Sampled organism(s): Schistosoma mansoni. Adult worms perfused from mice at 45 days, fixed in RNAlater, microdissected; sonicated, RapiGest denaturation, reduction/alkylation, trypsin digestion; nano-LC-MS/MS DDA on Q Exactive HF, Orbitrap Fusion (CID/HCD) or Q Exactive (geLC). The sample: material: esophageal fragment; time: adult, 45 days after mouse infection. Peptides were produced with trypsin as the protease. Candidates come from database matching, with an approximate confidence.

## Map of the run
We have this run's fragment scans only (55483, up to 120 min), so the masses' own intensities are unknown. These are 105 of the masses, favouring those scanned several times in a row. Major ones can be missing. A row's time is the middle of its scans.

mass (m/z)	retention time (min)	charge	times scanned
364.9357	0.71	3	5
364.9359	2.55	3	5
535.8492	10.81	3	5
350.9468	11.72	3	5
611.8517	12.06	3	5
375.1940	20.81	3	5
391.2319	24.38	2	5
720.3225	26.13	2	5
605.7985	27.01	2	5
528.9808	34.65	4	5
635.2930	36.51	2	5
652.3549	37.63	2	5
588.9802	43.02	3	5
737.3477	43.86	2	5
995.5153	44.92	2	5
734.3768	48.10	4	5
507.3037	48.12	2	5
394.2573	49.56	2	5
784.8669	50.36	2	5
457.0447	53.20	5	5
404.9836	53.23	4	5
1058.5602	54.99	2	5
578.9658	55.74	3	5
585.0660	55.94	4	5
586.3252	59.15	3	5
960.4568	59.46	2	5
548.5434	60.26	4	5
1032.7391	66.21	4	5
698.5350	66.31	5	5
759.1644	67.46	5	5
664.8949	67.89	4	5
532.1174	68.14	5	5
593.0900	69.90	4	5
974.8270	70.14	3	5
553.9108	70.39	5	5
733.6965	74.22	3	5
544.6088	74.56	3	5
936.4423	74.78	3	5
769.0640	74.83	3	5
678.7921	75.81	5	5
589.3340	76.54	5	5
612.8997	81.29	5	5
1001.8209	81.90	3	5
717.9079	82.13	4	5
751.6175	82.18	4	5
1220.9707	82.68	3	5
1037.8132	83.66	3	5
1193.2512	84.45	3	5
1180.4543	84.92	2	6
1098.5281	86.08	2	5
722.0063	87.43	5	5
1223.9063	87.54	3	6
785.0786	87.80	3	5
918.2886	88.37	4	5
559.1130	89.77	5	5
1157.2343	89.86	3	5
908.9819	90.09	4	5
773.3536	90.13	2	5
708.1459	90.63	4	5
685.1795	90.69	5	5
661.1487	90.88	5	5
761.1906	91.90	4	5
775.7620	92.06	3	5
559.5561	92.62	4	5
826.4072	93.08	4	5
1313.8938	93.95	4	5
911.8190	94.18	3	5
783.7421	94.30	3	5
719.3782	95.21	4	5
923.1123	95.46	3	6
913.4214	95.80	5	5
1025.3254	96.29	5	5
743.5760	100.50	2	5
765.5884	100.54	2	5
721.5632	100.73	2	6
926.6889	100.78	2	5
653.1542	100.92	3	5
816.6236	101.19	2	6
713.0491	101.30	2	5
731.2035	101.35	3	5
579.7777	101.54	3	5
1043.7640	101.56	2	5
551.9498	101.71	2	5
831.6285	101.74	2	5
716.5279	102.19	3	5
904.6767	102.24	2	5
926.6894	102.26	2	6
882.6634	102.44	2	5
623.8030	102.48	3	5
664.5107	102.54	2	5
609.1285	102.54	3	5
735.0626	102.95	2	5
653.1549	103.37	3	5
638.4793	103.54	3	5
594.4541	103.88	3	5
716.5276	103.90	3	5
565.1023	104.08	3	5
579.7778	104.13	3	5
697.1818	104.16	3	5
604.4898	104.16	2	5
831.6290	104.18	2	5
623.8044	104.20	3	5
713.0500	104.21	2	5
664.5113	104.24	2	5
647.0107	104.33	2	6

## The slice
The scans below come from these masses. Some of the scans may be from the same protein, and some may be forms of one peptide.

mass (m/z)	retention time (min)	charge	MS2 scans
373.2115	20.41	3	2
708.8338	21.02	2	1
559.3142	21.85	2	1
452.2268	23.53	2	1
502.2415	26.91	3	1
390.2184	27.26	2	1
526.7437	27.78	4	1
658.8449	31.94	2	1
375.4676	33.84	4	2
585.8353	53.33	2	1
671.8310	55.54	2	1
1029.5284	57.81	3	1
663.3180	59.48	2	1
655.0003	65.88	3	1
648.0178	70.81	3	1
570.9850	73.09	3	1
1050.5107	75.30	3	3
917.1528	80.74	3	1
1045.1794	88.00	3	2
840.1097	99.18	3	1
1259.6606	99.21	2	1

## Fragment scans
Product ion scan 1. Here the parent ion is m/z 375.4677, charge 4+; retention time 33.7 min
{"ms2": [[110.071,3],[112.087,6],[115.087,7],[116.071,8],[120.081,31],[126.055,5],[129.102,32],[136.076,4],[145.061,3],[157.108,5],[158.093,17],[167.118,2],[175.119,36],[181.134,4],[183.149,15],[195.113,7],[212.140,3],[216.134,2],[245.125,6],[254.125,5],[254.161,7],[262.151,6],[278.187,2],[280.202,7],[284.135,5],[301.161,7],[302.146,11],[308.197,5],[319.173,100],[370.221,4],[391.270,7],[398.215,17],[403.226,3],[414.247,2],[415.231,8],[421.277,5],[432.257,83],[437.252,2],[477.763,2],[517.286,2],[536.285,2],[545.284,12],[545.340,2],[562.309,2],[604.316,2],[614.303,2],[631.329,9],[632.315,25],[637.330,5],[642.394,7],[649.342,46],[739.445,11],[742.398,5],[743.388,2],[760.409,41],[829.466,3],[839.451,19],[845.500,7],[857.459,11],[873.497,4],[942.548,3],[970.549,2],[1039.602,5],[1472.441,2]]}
Interpreted peaks:
ion	m/z
Imm-R-NH3	112.087
Imm-F	120.081
internal-SG	145.061
y1-H2O+	157.108
y1-NH3+	158.093
internal-PP-CO	167.118
y1+	175.119
internal-PP	195.113
internal-SK	216.134
y2-NH3+	245.125
b2+	254.161
y2+	262.151
y3-H2O+	301.161
y3-NH3+	302.146
internal-PPI	308.197
y3+	319.173
a4+	370.221
b4+	398.215
y4-H2O+	414.247
y4-NH3+	415.231
y4+	432.257
b9++	477.763
a5+	517.286
b5+	545.284
y5+	545.340
a6+	604.316
b6-H2O+	614.303
b6+	632.315
y6+	642.394
y7+	739.445
b7-H2O+	742.398
b7-NH3+	743.388
b7+	760.409
a8+	829.466
b8-H2O+	839.451
b8+	857.459
Possible peptides:
#1 RPSGFSKPPIIGSR 0.99
Source protein: Smp_200240 (G4V5S1)

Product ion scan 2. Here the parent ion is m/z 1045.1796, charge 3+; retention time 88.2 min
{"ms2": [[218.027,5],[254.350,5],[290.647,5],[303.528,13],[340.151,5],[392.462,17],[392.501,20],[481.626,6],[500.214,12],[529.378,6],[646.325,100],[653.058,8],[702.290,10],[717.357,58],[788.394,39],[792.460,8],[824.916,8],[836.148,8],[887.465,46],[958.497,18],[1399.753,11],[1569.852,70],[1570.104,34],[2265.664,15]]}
Interpreted peaks:
ion	m/z
internal-PC[+57.0215]LE	500.214
y5+	646.325
b6+	702.290
y6+	717.357
y7+	788.394
y8+	887.465
y9+	958.497
Possible peptides:
#1 TQDEEVGDGTTSVIILSGEMLAVAAPC[+57.0215]LEK 0.60
Source protein: T-complex protein 1 subunit gamma (A0A3Q0KEY1), if the peptide is right

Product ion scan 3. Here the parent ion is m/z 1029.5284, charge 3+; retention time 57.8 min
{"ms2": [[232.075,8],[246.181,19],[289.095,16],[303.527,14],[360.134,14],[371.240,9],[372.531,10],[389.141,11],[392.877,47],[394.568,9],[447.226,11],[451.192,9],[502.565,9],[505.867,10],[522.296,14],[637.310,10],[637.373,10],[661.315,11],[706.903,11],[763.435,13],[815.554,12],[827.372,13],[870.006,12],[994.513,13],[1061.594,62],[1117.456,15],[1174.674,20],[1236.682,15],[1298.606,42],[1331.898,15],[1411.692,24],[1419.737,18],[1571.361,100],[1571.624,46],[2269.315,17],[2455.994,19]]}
Interpreted peaks:
ion	m/z
b2+	232.075
y2+	246.181
b3+	289.095
b4+	360.134
internal-GLFE	447.226
y4+	522.296
y7+	763.435
y10+	1061.594
y11+	1174.674
b12+	1298.606
b13+	1411.692
y26-NH3++	1419.737
Possible peptides:
#1 AC[+57.0215]GATIVNRPEEIKEEDIGIQAGLFEVK 0.90
Source protein: T-complex protein 1 subunit gamma (A0A3Q0KEY1)

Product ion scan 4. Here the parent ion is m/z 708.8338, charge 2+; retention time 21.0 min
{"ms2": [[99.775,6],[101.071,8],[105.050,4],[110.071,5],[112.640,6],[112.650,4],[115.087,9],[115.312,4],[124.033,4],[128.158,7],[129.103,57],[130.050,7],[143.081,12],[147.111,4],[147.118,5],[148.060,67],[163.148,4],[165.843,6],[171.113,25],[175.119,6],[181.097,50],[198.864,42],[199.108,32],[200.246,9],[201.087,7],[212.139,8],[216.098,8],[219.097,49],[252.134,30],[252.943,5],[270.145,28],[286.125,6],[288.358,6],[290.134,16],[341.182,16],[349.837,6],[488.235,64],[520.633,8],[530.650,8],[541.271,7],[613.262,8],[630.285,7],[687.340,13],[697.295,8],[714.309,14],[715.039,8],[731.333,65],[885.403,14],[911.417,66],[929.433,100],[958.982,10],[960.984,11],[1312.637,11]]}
Interpreted peaks:
ion	m/z
Imm-Q	101.071
internal-AA-CO	115.087
y1-H2O+	130.050
internal-AA	143.081
y1+	148.060
internal-TP-CO	171.113
internal-TP-H2O	181.097
internal-TP	199.108
y2-H2O+	201.087
internal-QS	216.098
y2+	219.097
internal-PTA-H2O	252.134
internal-PTA	270.145
y3+	290.134
internal-PTAA	341.182
y5+	488.235
b6-NH3+	613.262
b6+	630.285
b7-NH3+	714.309
b7+	731.333
b9-H2O+	911.417
b9+	929.433
Possible peptides:
#1 KQSGDNTPTPTAAE 0.90
Source protein: T-complex protein 1 subunit gamma (A0A3Q0KEY1)

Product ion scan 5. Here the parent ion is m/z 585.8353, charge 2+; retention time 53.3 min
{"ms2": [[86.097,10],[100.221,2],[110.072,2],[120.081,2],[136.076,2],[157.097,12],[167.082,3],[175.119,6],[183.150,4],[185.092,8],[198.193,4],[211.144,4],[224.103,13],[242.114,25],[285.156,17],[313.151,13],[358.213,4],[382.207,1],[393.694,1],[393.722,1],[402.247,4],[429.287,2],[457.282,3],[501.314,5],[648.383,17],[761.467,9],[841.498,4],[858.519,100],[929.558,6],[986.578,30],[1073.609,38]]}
Interpreted peaks:
ion	m/z
Imm-L/I	86.097
Imm-F	120.081
a2+	157.097
b2-H2O+	167.082
y1+	175.119
internal-PL-CO	183.150
b2+	185.092
internal-PL	211.144
b3-H2O+	224.103
b3+	242.114
a4+	285.156
b4+	313.151
internal-PLF	358.213
y3+	402.247
internal-PLFV	457.282
y4+	501.314
y5+	648.383
y6+	761.467
y7-NH3+	841.498
y7+	858.519
y8+	929.558
y9+	986.578
y10+	1073.609
Possible peptides:
#1 PSGAPLFVLNR 0.99
Source protein: T-complex protein 1 subunit gamma (A0A3Q0KEY1)

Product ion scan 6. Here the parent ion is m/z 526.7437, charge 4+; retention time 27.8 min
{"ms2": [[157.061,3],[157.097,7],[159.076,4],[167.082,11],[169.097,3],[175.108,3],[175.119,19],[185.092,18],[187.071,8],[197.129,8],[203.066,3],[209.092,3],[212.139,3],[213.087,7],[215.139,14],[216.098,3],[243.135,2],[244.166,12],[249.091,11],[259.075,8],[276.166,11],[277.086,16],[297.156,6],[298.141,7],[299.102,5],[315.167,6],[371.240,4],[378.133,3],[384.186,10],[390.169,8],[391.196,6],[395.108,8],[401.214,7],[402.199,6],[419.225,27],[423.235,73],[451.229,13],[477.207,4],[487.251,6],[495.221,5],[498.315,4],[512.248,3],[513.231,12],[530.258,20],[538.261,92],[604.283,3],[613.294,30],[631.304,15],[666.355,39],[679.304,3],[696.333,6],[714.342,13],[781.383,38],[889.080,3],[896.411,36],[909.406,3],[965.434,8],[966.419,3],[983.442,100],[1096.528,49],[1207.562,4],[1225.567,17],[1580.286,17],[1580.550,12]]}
Interpreted peaks:
ion	m/z
internal-GE-CO	159.076
b2-NH3+	169.097
y1+	175.119
internal-GE	187.071
internal-SD	203.066
internal-EL-CO	215.139
internal-SQ	216.098
internal-EL	243.135
internal-TM[+15.9949]	249.091
internal-M[+15.9949]E-H2O	259.075
y2+	276.166
internal-M[+15.9949]E	277.086
b3-H2O+	297.156
b3-NH3+	298.141
b3+	315.167
internal-TM[+15.9949]E	378.133
b4-H2O+	384.186
internal-M[+15.9949]EL	390.169
y6++	391.196
b4+	402.199
y3+	423.235
b5-H2O+	512.248
b5-NH3+	513.231
b5+	530.258
y4+	538.261
y10-H2O++	604.283
y10++	613.294
b6+	631.304
y5+	666.355
b7-H2O+	714.342
y6+	781.383
y7+	896.411
y8-NH3+	966.419
y8+	983.442
y9+	1096.528
y10-H2O+	1207.562
y10+	1225.567
Possible peptides:
#1 KGESQTTM[+15.9949]ELSDDKDFTR 0.99
Source protein: T-complex protein 1 subunit gamma (A0A3Q0KEY1)

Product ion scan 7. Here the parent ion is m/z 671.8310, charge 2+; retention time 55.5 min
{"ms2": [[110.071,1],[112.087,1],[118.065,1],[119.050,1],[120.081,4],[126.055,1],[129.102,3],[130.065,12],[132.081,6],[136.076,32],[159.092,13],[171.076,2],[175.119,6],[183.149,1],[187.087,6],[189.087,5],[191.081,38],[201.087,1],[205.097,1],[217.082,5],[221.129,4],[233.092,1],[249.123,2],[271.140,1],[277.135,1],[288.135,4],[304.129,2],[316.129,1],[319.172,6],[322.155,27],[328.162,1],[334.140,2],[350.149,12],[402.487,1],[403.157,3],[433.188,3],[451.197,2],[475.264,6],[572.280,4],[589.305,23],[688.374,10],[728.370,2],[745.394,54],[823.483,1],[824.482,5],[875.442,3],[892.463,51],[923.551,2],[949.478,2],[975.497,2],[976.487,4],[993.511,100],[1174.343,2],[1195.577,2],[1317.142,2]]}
Interpreted peaks:
ion	m/z
Imm-R-NH3	112.087
Imm-F	120.081
Imm-Y	136.076
Imm-W	159.092
y1+	175.119
internal-FG	205.097
internal-TF-CO	221.129
internal-TF	249.123
internal-GVN	271.140
internal-WT	288.135
y3+	319.172
a2+	322.155
internal-GVNG	328.162
b2+	350.149
b3-H2O+	433.188
b3+	451.197
y5+	475.264
y6-NH3+	572.280
y6+	589.305
y7+	688.374
y8-NH3+	728.370
y8+	745.394
y9-NH3+	875.442
y9+	892.463
y10-H2O+	975.497
y10-NH3+	976.487
y10+	993.511
Possible peptides:
#1 YWTFGVNGVSGR 0.99
Source protein: T-complex protein 1 subunit gamma (A0A3Q0KEY1)

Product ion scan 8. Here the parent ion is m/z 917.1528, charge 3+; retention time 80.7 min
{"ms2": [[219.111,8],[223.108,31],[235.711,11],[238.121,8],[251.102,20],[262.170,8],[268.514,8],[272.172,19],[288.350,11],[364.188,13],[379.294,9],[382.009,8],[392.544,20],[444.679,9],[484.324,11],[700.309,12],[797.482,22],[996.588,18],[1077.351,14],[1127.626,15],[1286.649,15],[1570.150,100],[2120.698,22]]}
Interpreted peaks:
ion	m/z
y2+	272.172
y4+	484.324
y7+	797.482
y9+	996.588
y10+	1127.626
Possible peptides:
#1 SKSVNSAVQQM[+15.9949]VYLAMAQALEVIPR 0.60
Source protein: T-complex protein 1 subunit gamma (A0A3Q0KEY1), if the peptide is right

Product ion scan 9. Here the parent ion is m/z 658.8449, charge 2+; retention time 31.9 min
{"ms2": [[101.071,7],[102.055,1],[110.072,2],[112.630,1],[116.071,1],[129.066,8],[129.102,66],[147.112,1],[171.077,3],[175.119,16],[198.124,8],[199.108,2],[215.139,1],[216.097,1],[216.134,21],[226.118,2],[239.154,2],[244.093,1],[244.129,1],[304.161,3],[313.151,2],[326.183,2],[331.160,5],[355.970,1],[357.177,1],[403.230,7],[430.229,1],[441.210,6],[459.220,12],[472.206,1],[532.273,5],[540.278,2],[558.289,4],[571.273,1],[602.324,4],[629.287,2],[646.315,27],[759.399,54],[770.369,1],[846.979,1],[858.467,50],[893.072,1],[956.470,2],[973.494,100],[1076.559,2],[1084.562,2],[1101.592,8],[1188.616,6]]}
Interpreted peaks:
ion	m/z
a2+	101.071
Imm-E	102.055
b2+	129.066
y1+	175.119
internal-SK-H2O	198.124
b3+	216.097
internal-SK	216.134
internal-NE	244.093
internal-KD	244.129
y2+	304.161
internal-SKD-H2O	313.151
b4-H2O+	326.183
internal-SKD	331.160
internal-LNE	357.177
y3+	403.230
internal-SKDV	430.229
b5-H2O+	441.210
b5+	459.220
internal-NEVE	472.206
y4+	532.273
b6-H2O+	540.278
b6+	558.289
y5-NH3+	629.287
y5+	646.315
y6+	759.399
y7+	858.467
y8-NH3+	956.470
y8+	973.494
y9-NH3+	1084.562
y9+	1101.592
y10+	1188.616
Possible peptides:
#1 GASKDVLNEVER 0.99
Source protein: T-complex protein 1 subunit gamma (A0A3Q0KEY1)

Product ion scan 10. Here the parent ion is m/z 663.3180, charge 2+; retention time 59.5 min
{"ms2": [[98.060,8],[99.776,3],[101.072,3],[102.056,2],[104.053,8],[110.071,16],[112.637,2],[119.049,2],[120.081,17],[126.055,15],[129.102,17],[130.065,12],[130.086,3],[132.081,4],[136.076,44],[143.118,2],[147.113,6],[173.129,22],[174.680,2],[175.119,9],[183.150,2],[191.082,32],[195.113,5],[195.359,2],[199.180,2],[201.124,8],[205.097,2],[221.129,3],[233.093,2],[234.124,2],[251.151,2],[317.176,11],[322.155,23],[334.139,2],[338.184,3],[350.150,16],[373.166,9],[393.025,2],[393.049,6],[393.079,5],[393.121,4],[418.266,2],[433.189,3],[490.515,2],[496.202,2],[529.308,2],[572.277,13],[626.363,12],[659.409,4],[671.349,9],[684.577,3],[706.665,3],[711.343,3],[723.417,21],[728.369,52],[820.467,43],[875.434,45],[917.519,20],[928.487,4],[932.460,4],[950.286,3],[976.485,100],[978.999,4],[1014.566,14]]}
Against scan 7, this peptide measures about 17.03 Da lighter. Shared peaks include that scan's b2+ and y1+. Shifted by that mass: that scan's y6+ to 572.277, y7+ to 671.349, y8+ to 728.369, y9+ to 875.434, y10+ to 976.485.
Interpreted peaks:
ion	m/z
Imm-F	120.081
Imm-Y	136.076
y1+	175.119
internal-FG	205.097
a2+	322.155
b2+	350.150
b3-H2O+	433.189
y6+	572.277
y7+	671.349
y8-NH3+	711.343
y8+	728.369
y9+	875.434
y10+	976.485
Possible peptides:
#1 YWTFGVN[-17.0265]GVSGR 0.70
Source protein: T-complex protein 1 subunit gamma (A0A3Q0KEY1), if the peptide is right

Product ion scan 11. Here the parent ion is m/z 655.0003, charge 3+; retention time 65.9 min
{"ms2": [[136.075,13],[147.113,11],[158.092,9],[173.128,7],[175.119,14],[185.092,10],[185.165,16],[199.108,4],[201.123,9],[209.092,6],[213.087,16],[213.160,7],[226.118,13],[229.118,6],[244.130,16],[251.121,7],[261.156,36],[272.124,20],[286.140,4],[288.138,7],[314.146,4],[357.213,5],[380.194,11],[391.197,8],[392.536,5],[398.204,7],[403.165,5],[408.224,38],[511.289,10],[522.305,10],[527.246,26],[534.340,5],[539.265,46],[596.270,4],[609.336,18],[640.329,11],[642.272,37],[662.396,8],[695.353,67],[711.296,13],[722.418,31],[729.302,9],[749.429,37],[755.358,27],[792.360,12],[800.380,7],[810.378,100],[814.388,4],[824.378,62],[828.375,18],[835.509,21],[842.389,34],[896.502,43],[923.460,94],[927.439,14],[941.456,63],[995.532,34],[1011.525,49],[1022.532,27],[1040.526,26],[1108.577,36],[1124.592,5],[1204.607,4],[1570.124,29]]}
Interpreted peaks:
ion	m/z
y1+	147.113
internal-VL-CO	185.165
internal-VL	213.160
internal-VE	229.118
y2-NH3+	244.130
y2+	261.156
internal-DGV	272.124
internal-LDG	286.140
internal-GVM	288.138
y3-NH3+	391.197
internal-PGGSV	398.204
internal-DGVM	403.165
y3+	408.224
b6+	511.289
internal-PGGSVE	527.246
y4+	539.265
b7+	640.329
y6+	695.353
b8+	755.358
y7+	810.378
b9-H2O+	824.378
b9+	842.389
y8+	923.460
b10+	941.456
y9+	1022.532
b11+	1040.526
Possible peptides:
#1 IPGGSVEDSVVLDGVMFNK 0.99
Source protein: T-complex protein 1 subunit gamma (A0A3Q0KEY1)
Probable second peptide in the scan: LSPDFSQFLVR/2 at m/z 654.85, with y1+ 175.119, b2+ 201.123, y4+ 534.340, y5+ 662.396, y6+ 749.429, y7+ 896.502, y8+ 1011.525, y9+ 1108.577

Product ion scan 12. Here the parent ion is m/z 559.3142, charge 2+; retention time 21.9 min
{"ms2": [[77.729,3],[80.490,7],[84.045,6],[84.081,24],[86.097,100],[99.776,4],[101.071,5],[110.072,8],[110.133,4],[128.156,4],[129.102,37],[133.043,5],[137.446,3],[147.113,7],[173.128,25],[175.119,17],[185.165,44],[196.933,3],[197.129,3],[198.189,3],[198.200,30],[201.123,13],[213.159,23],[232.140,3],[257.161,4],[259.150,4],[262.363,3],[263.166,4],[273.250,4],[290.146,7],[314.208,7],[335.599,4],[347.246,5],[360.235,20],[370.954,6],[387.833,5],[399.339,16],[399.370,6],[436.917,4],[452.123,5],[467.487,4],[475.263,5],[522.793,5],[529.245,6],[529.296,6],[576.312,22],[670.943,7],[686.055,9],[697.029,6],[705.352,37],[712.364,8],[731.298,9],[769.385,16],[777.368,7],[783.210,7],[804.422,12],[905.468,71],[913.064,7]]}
Interpreted peaks:
ion	m/z
Imm-E-H2O	84.045
Imm-K-NH3	84.081
Imm-L/I	86.097
y1-H2O+	129.102
y1+	147.113
internal-VT-CO	173.128
a2+	185.165
internal-VT	201.123
b2+	213.159
b3+	314.208
y3+	360.235
y4+	475.263
y5+	576.312
y6+	705.352
y7+	804.422
y8+	905.468
Possible peptides:
#1 IVTVETDGRK 0.99
Source protein: T-complex protein 1 subunit gamma (A0A3Q0KEY1)

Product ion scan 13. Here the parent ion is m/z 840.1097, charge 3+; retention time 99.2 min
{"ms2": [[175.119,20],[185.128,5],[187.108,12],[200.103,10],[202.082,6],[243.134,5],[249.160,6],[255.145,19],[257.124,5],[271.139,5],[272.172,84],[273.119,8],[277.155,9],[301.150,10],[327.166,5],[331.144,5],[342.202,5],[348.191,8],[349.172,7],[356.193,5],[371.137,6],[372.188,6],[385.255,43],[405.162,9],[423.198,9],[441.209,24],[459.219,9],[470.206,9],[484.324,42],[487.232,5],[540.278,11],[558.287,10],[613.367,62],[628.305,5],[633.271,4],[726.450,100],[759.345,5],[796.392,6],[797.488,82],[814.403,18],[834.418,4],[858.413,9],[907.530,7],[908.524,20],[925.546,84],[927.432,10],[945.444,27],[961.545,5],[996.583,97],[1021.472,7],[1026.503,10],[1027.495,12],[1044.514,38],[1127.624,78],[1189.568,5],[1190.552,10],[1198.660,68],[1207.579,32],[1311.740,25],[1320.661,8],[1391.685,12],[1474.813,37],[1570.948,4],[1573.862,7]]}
Interpreted peaks:
ion	m/z
y1+	175.119
internal-LA	185.128
b2+	187.108
internal-AQ	200.103
internal-NS	202.082
internal-LE	243.134
internal-YL-CO	249.160
y2-NH3+	255.145
internal-QQ	257.124
internal-AQA	271.139
y2+	272.172
internal-NSA	273.119
internal-YL	277.155
b3+	301.150
internal-MAQ	331.144
internal-LEV	342.202
internal-YLA	348.191
internal-VQQ	356.193
internal-VNSA	372.188
y3+	385.255
b5-H2O+	441.209
b5+	459.219
y4+	484.324
internal-VQQM	487.232
b6-H2O+	540.278
b6+	558.287
y5+	613.367
y6+	726.450
b8-H2O+	796.392
y7+	797.488
b8+	814.403
y8-H2O+	907.530
y8-NH3+	908.524
y8+	925.546
b9-H2O+	927.432
b9+	945.444
y9+	996.583
b10-H2O+	1026.503
b10-NH3+	1027.495
b10+	1044.514
y10+	1127.624
b11-H2O+	1189.568
b11-NH3+	1190.552
y11+	1198.660
b11+	1207.579
y12+	1311.740
b12+	1320.661
y13+	1474.813
Possible peptides:
#1 SVNSAVQQMVYLAMAQALEVIPR 0.99
Source protein: T-complex protein 1 subunit gamma (A0A3Q0KEY1)

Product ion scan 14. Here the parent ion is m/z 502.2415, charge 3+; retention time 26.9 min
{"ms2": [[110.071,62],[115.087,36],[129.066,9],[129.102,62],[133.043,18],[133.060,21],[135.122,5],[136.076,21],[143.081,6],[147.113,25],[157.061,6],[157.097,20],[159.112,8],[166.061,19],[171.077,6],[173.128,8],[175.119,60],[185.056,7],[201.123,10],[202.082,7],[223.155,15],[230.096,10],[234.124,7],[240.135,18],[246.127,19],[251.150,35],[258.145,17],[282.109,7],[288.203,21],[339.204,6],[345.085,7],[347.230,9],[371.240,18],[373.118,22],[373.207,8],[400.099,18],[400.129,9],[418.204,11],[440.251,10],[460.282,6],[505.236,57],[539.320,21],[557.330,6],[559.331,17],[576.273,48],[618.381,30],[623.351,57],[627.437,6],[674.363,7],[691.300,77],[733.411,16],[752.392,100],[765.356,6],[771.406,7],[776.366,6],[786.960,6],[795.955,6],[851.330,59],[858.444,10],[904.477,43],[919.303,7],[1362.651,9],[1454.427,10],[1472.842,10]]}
Interpreted peaks:
ion	m/z
Imm-C(cam)	133.043
y1+	175.119
b2-H2O+	240.135
b2+	258.145
internal-PC[+57.0215]D	373.118
y3+	418.204
b4-H2O+	440.251
y4+	505.236
b5-H2O+	539.320
b5+	557.330
y5+	576.273
y6+	691.300
y7+	851.330
Possible peptides:
#1 EKLSVPC[+57.0215]DASNER 0.99
Source protein: T-complex protein 1 subunit gamma (A0A3Q0KEY1)

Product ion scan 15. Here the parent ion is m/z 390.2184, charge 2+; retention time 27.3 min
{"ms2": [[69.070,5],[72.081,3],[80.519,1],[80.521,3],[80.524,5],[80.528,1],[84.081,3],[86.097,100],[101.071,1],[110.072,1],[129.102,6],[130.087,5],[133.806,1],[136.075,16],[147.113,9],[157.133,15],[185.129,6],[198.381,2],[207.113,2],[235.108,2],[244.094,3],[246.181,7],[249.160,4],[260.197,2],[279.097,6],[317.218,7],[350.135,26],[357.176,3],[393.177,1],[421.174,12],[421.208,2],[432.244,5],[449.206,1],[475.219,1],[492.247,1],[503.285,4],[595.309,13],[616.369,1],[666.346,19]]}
Interpreted peaks:
ion	m/z
Imm-V	72.081
Imm-K-NH3	84.081
Imm-L/I	86.097
y1-H2O+	129.102
y1-NH3+	130.087
Imm-Y	136.075
y1+	147.113
a2+	157.133
b2+	185.129
internal-AY-CO	207.113
internal-AY	235.108
y2+	246.181
internal-YD	279.097
y3+	317.218
internal-AYD	350.135
internal-AYDA	421.174
y4+	432.244
internal-YDAV	449.206
y5+	595.309
y6+	666.346
Possible peptides:
#1 IAYDAVK 0.99
Source protein: T-complex protein 1 subunit gamma (A0A3Q0KEY1)

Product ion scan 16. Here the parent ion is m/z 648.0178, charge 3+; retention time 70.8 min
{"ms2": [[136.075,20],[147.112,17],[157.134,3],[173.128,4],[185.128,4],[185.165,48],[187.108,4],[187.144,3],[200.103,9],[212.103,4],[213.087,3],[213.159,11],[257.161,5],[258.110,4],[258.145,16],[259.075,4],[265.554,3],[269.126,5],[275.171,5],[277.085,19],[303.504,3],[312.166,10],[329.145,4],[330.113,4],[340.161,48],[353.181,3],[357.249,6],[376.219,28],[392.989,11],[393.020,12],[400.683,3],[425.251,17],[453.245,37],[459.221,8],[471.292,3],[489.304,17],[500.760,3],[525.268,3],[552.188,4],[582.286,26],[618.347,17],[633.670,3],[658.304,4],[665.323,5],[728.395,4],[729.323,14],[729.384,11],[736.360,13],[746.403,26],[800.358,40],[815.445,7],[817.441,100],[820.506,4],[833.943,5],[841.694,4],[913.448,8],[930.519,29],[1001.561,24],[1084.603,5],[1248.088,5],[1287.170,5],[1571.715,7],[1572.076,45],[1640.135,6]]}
Interpreted peaks:
ion	m/z
y1+	147.112
internal-AI-CO	157.134
internal-AI	185.128
a2+	185.165
internal-AQ	200.103
internal-PGG	212.103
b2+	213.159
y2-H2O+	257.161
internal-QE	258.110
y2-NH3+	258.145
internal-EM[+15.9949]-H2O	259.075
internal-PGGG	269.126
y2+	275.171
internal-EM[+15.9949]	277.085
internal-AQE	329.145
internal-PGGGA	340.161
y3+	376.219
internal-PGGGAI	453.245
y4-H2O+	471.292
y4+	489.304
y5+	618.347
y6-H2O+	728.395
y6-NH3+	729.384
y6+	746.403
y7+	817.441
y8+	930.519
y9+	1001.561
y10-CH4SO+	1084.603
Possible peptides:
#1 LVPGGGAIEM[+15.9949]ALAQELTQK 0.99
Source protein: T-complex protein 1 subunit gamma (A0A3Q0KEY1)

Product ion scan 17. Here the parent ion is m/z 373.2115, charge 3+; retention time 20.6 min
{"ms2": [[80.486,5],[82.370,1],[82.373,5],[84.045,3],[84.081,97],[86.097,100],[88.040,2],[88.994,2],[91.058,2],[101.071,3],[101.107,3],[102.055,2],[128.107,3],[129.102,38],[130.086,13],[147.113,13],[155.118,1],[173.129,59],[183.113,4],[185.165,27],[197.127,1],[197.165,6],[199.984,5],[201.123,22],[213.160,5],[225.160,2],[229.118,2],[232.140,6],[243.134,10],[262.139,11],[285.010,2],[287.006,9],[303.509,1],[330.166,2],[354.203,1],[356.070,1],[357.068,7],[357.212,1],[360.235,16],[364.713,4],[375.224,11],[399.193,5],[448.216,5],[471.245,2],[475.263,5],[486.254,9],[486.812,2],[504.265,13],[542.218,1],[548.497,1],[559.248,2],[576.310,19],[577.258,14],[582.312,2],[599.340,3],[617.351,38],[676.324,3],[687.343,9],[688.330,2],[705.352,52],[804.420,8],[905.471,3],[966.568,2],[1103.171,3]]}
The same neutral mass as scan 12, at another charge. The peaks in common include scan 12's b2+, y1+, y3+, y4+, y5+, y6+, y7+ and y8+.
Interpreted peaks:
ion	m/z
Imm-E-H2O	84.045
Imm-K-NH3	84.081
Imm-L/I	86.097
Imm-D	88.040
Imm-K	101.107
Imm-E	102.055
y1-H2O+	129.102
y1-NH3+	130.086
y1+	147.113
a2+	185.165
b2+	213.160
internal-TVE	330.166
y3+	360.235
y4+	475.263
y5+	576.310
y6-H2O+	687.343
y6-NH3+	688.330
y6+	705.352
y7+	804.420
y8+	905.471
Possible peptides:
#1 IVTVETDGRK 0.99
Source protein: T-complex protein 1 subunit gamma (A0A3Q0KEY1)

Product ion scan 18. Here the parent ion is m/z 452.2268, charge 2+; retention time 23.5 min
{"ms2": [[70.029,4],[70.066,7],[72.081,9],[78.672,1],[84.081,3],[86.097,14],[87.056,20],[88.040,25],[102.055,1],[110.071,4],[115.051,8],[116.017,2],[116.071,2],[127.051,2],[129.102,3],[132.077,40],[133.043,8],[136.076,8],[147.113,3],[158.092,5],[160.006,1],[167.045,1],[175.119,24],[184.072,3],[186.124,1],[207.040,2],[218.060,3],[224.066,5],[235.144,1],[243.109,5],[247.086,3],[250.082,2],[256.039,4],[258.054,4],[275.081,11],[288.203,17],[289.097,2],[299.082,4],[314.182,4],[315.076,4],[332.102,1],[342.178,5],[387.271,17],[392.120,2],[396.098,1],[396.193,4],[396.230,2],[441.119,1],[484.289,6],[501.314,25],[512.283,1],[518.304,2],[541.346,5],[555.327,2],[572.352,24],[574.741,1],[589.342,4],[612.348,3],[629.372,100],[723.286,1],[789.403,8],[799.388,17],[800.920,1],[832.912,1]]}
Interpreted peaks:
ion	m/z
Imm-V	72.081
Imm-L/I	86.097
a1+	87.056
Imm-C(cam)	133.043
y1-NH3+	158.092
y1+	175.119
internal-C[+57.0215]G	218.060
internal-GAN	243.109
a2+	247.086
b2-NH3+	258.054
b2+	275.081
y2+	288.203
internal-C[+57.0215]GA	289.097
b3-NH3+	315.076
b3+	332.102
internal-GANV	342.178
y3+	387.271
y4-NH3+	484.289
y4+	501.314
y5-NH3+	555.327
y5+	572.352
y6-NH3+	612.348
y6+	629.372
y7+	789.403
Possible peptides:
#1 NC[+57.0215]GANVLR 0.99
Source protein: T-complex protein 1 subunit gamma (A0A3Q0KEY1)

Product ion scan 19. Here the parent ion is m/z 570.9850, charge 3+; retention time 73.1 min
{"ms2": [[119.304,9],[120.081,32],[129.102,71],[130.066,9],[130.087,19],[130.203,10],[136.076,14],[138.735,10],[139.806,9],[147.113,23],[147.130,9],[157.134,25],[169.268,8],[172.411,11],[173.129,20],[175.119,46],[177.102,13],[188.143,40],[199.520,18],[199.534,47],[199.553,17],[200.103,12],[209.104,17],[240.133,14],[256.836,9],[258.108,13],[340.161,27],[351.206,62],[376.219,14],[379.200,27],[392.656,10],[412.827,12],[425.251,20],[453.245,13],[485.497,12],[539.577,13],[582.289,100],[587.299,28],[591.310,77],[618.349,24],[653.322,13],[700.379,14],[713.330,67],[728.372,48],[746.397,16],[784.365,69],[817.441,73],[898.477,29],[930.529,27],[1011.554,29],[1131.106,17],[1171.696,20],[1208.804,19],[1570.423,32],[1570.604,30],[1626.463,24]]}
Interpreted peaks:
ion	m/z
y1+	175.119
b6+	700.379
y8+	898.477
b9+	1011.554
Possible peptides:
#1 IDEKITLTPGKPNER 0.60
Source protein: Kinesin-like protein (G4VD81), if the peptide is right

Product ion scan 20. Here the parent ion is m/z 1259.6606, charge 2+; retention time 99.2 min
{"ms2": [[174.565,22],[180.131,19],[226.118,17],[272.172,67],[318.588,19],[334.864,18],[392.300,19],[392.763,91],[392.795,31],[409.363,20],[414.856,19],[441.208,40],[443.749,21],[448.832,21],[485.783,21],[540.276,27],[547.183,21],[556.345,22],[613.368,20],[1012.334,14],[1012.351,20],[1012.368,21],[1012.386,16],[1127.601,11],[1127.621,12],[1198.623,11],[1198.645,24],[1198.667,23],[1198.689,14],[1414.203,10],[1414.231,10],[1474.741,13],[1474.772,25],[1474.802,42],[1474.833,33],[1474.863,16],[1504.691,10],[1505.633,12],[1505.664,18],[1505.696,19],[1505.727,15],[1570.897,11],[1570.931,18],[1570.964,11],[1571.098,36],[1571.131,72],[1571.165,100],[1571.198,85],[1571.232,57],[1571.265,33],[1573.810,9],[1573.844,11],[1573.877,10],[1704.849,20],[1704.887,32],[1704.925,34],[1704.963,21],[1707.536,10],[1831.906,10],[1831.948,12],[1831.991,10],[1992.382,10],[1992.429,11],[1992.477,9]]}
Same neutral mass as scan 13, in a different charge state and at about the same time. The peaks in common include scan 13's y2+, y5+, y10+, y11+ and y13+.
Interpreted peaks:
ion	m/z
y2+	272.172
b5-H2O+	441.208
b6-H2O+	540.276
y5+	613.368
y10+	1127.621
y11+	1198.667
y13+	1474.802
b14-NH3+	1505.727
y14+	1573.877
y15+	1704.925
Possible peptides:
#1 SVNSAVQQMVYLAMAQALEVIPR 0.90
Source protein: T-complex protein 1 subunit gamma (A0A3Q0KEY1)

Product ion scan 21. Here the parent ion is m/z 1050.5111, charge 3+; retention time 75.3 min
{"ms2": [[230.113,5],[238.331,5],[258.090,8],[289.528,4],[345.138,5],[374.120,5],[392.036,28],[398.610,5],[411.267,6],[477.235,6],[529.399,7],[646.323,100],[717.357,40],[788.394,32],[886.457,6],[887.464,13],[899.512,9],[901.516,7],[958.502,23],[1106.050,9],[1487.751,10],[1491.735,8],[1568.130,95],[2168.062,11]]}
Interpreted peaks:
ion	m/z
b2+	230.113
internal-PC[+57.0215]	258.090
b3+	345.138
internal-DEE	374.120
y5+	646.323
y6+	717.357
y7+	788.394
y8+	887.464
y9+	958.502
y14+	1491.735
Possible peptides:
#1 TQDEEVGDGTTSVIILSGEM[+15.9949]LAVAAPC[+57.0215]LEK 0.90
Source protein: T-complex protein 1 subunit gamma (A0A3Q0KEY1)

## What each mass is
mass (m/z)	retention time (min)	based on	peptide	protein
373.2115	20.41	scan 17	IVTVETDGRK	T-complex protein 1 subunit gamma (A0A3Q0KEY1)
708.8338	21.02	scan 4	KQSGDNTPTPTAAE	T-complex protein 1 subunit gamma (A0A3Q0KEY1)
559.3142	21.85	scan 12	IVTVETDGRK	T-complex protein 1 subunit gamma (A0A3Q0KEY1)
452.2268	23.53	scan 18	NC[+57.0215]GANVLR	T-complex protein 1 subunit gamma (A0A3Q0KEY1)
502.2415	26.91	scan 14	EKLSVPC[+57.0215]DASNER	T-complex protein 1 subunit gamma (A0A3Q0KEY1)
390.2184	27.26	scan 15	IAYDAVK	T-complex protein 1 subunit gamma (A0A3Q0KEY1)
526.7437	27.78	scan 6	KGESQTTM[+15.9949]ELSDDKDFTR	T-complex protein 1 subunit gamma (A0A3Q0KEY1)
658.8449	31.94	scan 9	GASKDVLNEVER	T-complex protein 1 subunit gamma (A0A3Q0KEY1)
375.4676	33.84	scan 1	RPSGFSKPPIIGSR	Smp_200240 (G4V5S1)
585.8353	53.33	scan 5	PSGAPLFVLNR	T-complex protein 1 subunit gamma (A0A3Q0KEY1)
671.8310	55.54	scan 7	YWTFGVNGVSGR	T-complex protein 1 subunit gamma (A0A3Q0KEY1)
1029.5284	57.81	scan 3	AC[+57.0215]GATIVNRPEEIKEEDIGIQAGLFEVK	T-complex protein 1 subunit gamma (A0A3Q0KEY1)
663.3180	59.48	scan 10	YWTFGVN[-17.0265]GVSGR (uncertain)	T-complex protein 1 subunit gamma (A0A3Q0KEY1), if the peptide is right
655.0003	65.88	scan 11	IPGGSVEDSVVLDGVMFNK	T-complex protein 1 subunit gamma (A0A3Q0KEY1)
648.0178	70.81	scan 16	LVPGGGAIEM[+15.9949]ALAQELTQK	T-complex protein 1 subunit gamma (A0A3Q0KEY1)
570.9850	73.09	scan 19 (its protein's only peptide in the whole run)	IDEKITLTPGKPNER (uncertain)	Kinesin-like protein (G4VD81), if the peptide is right (rests on one peptide)
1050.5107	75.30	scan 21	TQDEEVGDGTTSVIILSGEM[+15.9949]LAVAAPC[+57.0215]LEK	T-complex protein 1 subunit gamma (A0A3Q0KEY1)
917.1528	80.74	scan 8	SKSVNSAVQQM[+15.9949]VYLAMAQALEVIPR (uncertain)	T-complex protein 1 subunit gamma (A0A3Q0KEY1), if the peptide is right
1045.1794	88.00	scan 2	TQDEEVGDGTTSVIILSGEMLAVAAPC[+57.0215]LEK (uncertain)	T-complex protein 1 subunit gamma (A0A3Q0KEY1), if the peptide is right
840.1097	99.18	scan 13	SVNSAVQQMVYLAMAQALEVIPR	T-complex protein 1 subunit gamma (A0A3Q0KEY1)
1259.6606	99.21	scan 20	SVNSAVQQMVYLAMAQALEVIPR	T-complex protein 1 subunit gamma (A0A3Q0KEY1)

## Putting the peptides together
- Scans 3, 4, 5, 6, 7, 9, 11, 12, 13, 14, 15, 16, 17, 18, 20 and 21: 14 peptides of T-complex protein 1 subunit gamma (A0A3Q0KEY1). These scans cover residues 2-12, 86-115, 139-151, 176-192, 208-226, 253-270, 330-357, 382-393, 411-429, 432-454, 459-466, 482-493 and 535-548 of its 548 residues. Scans 2, 8 and 10 may belong here too.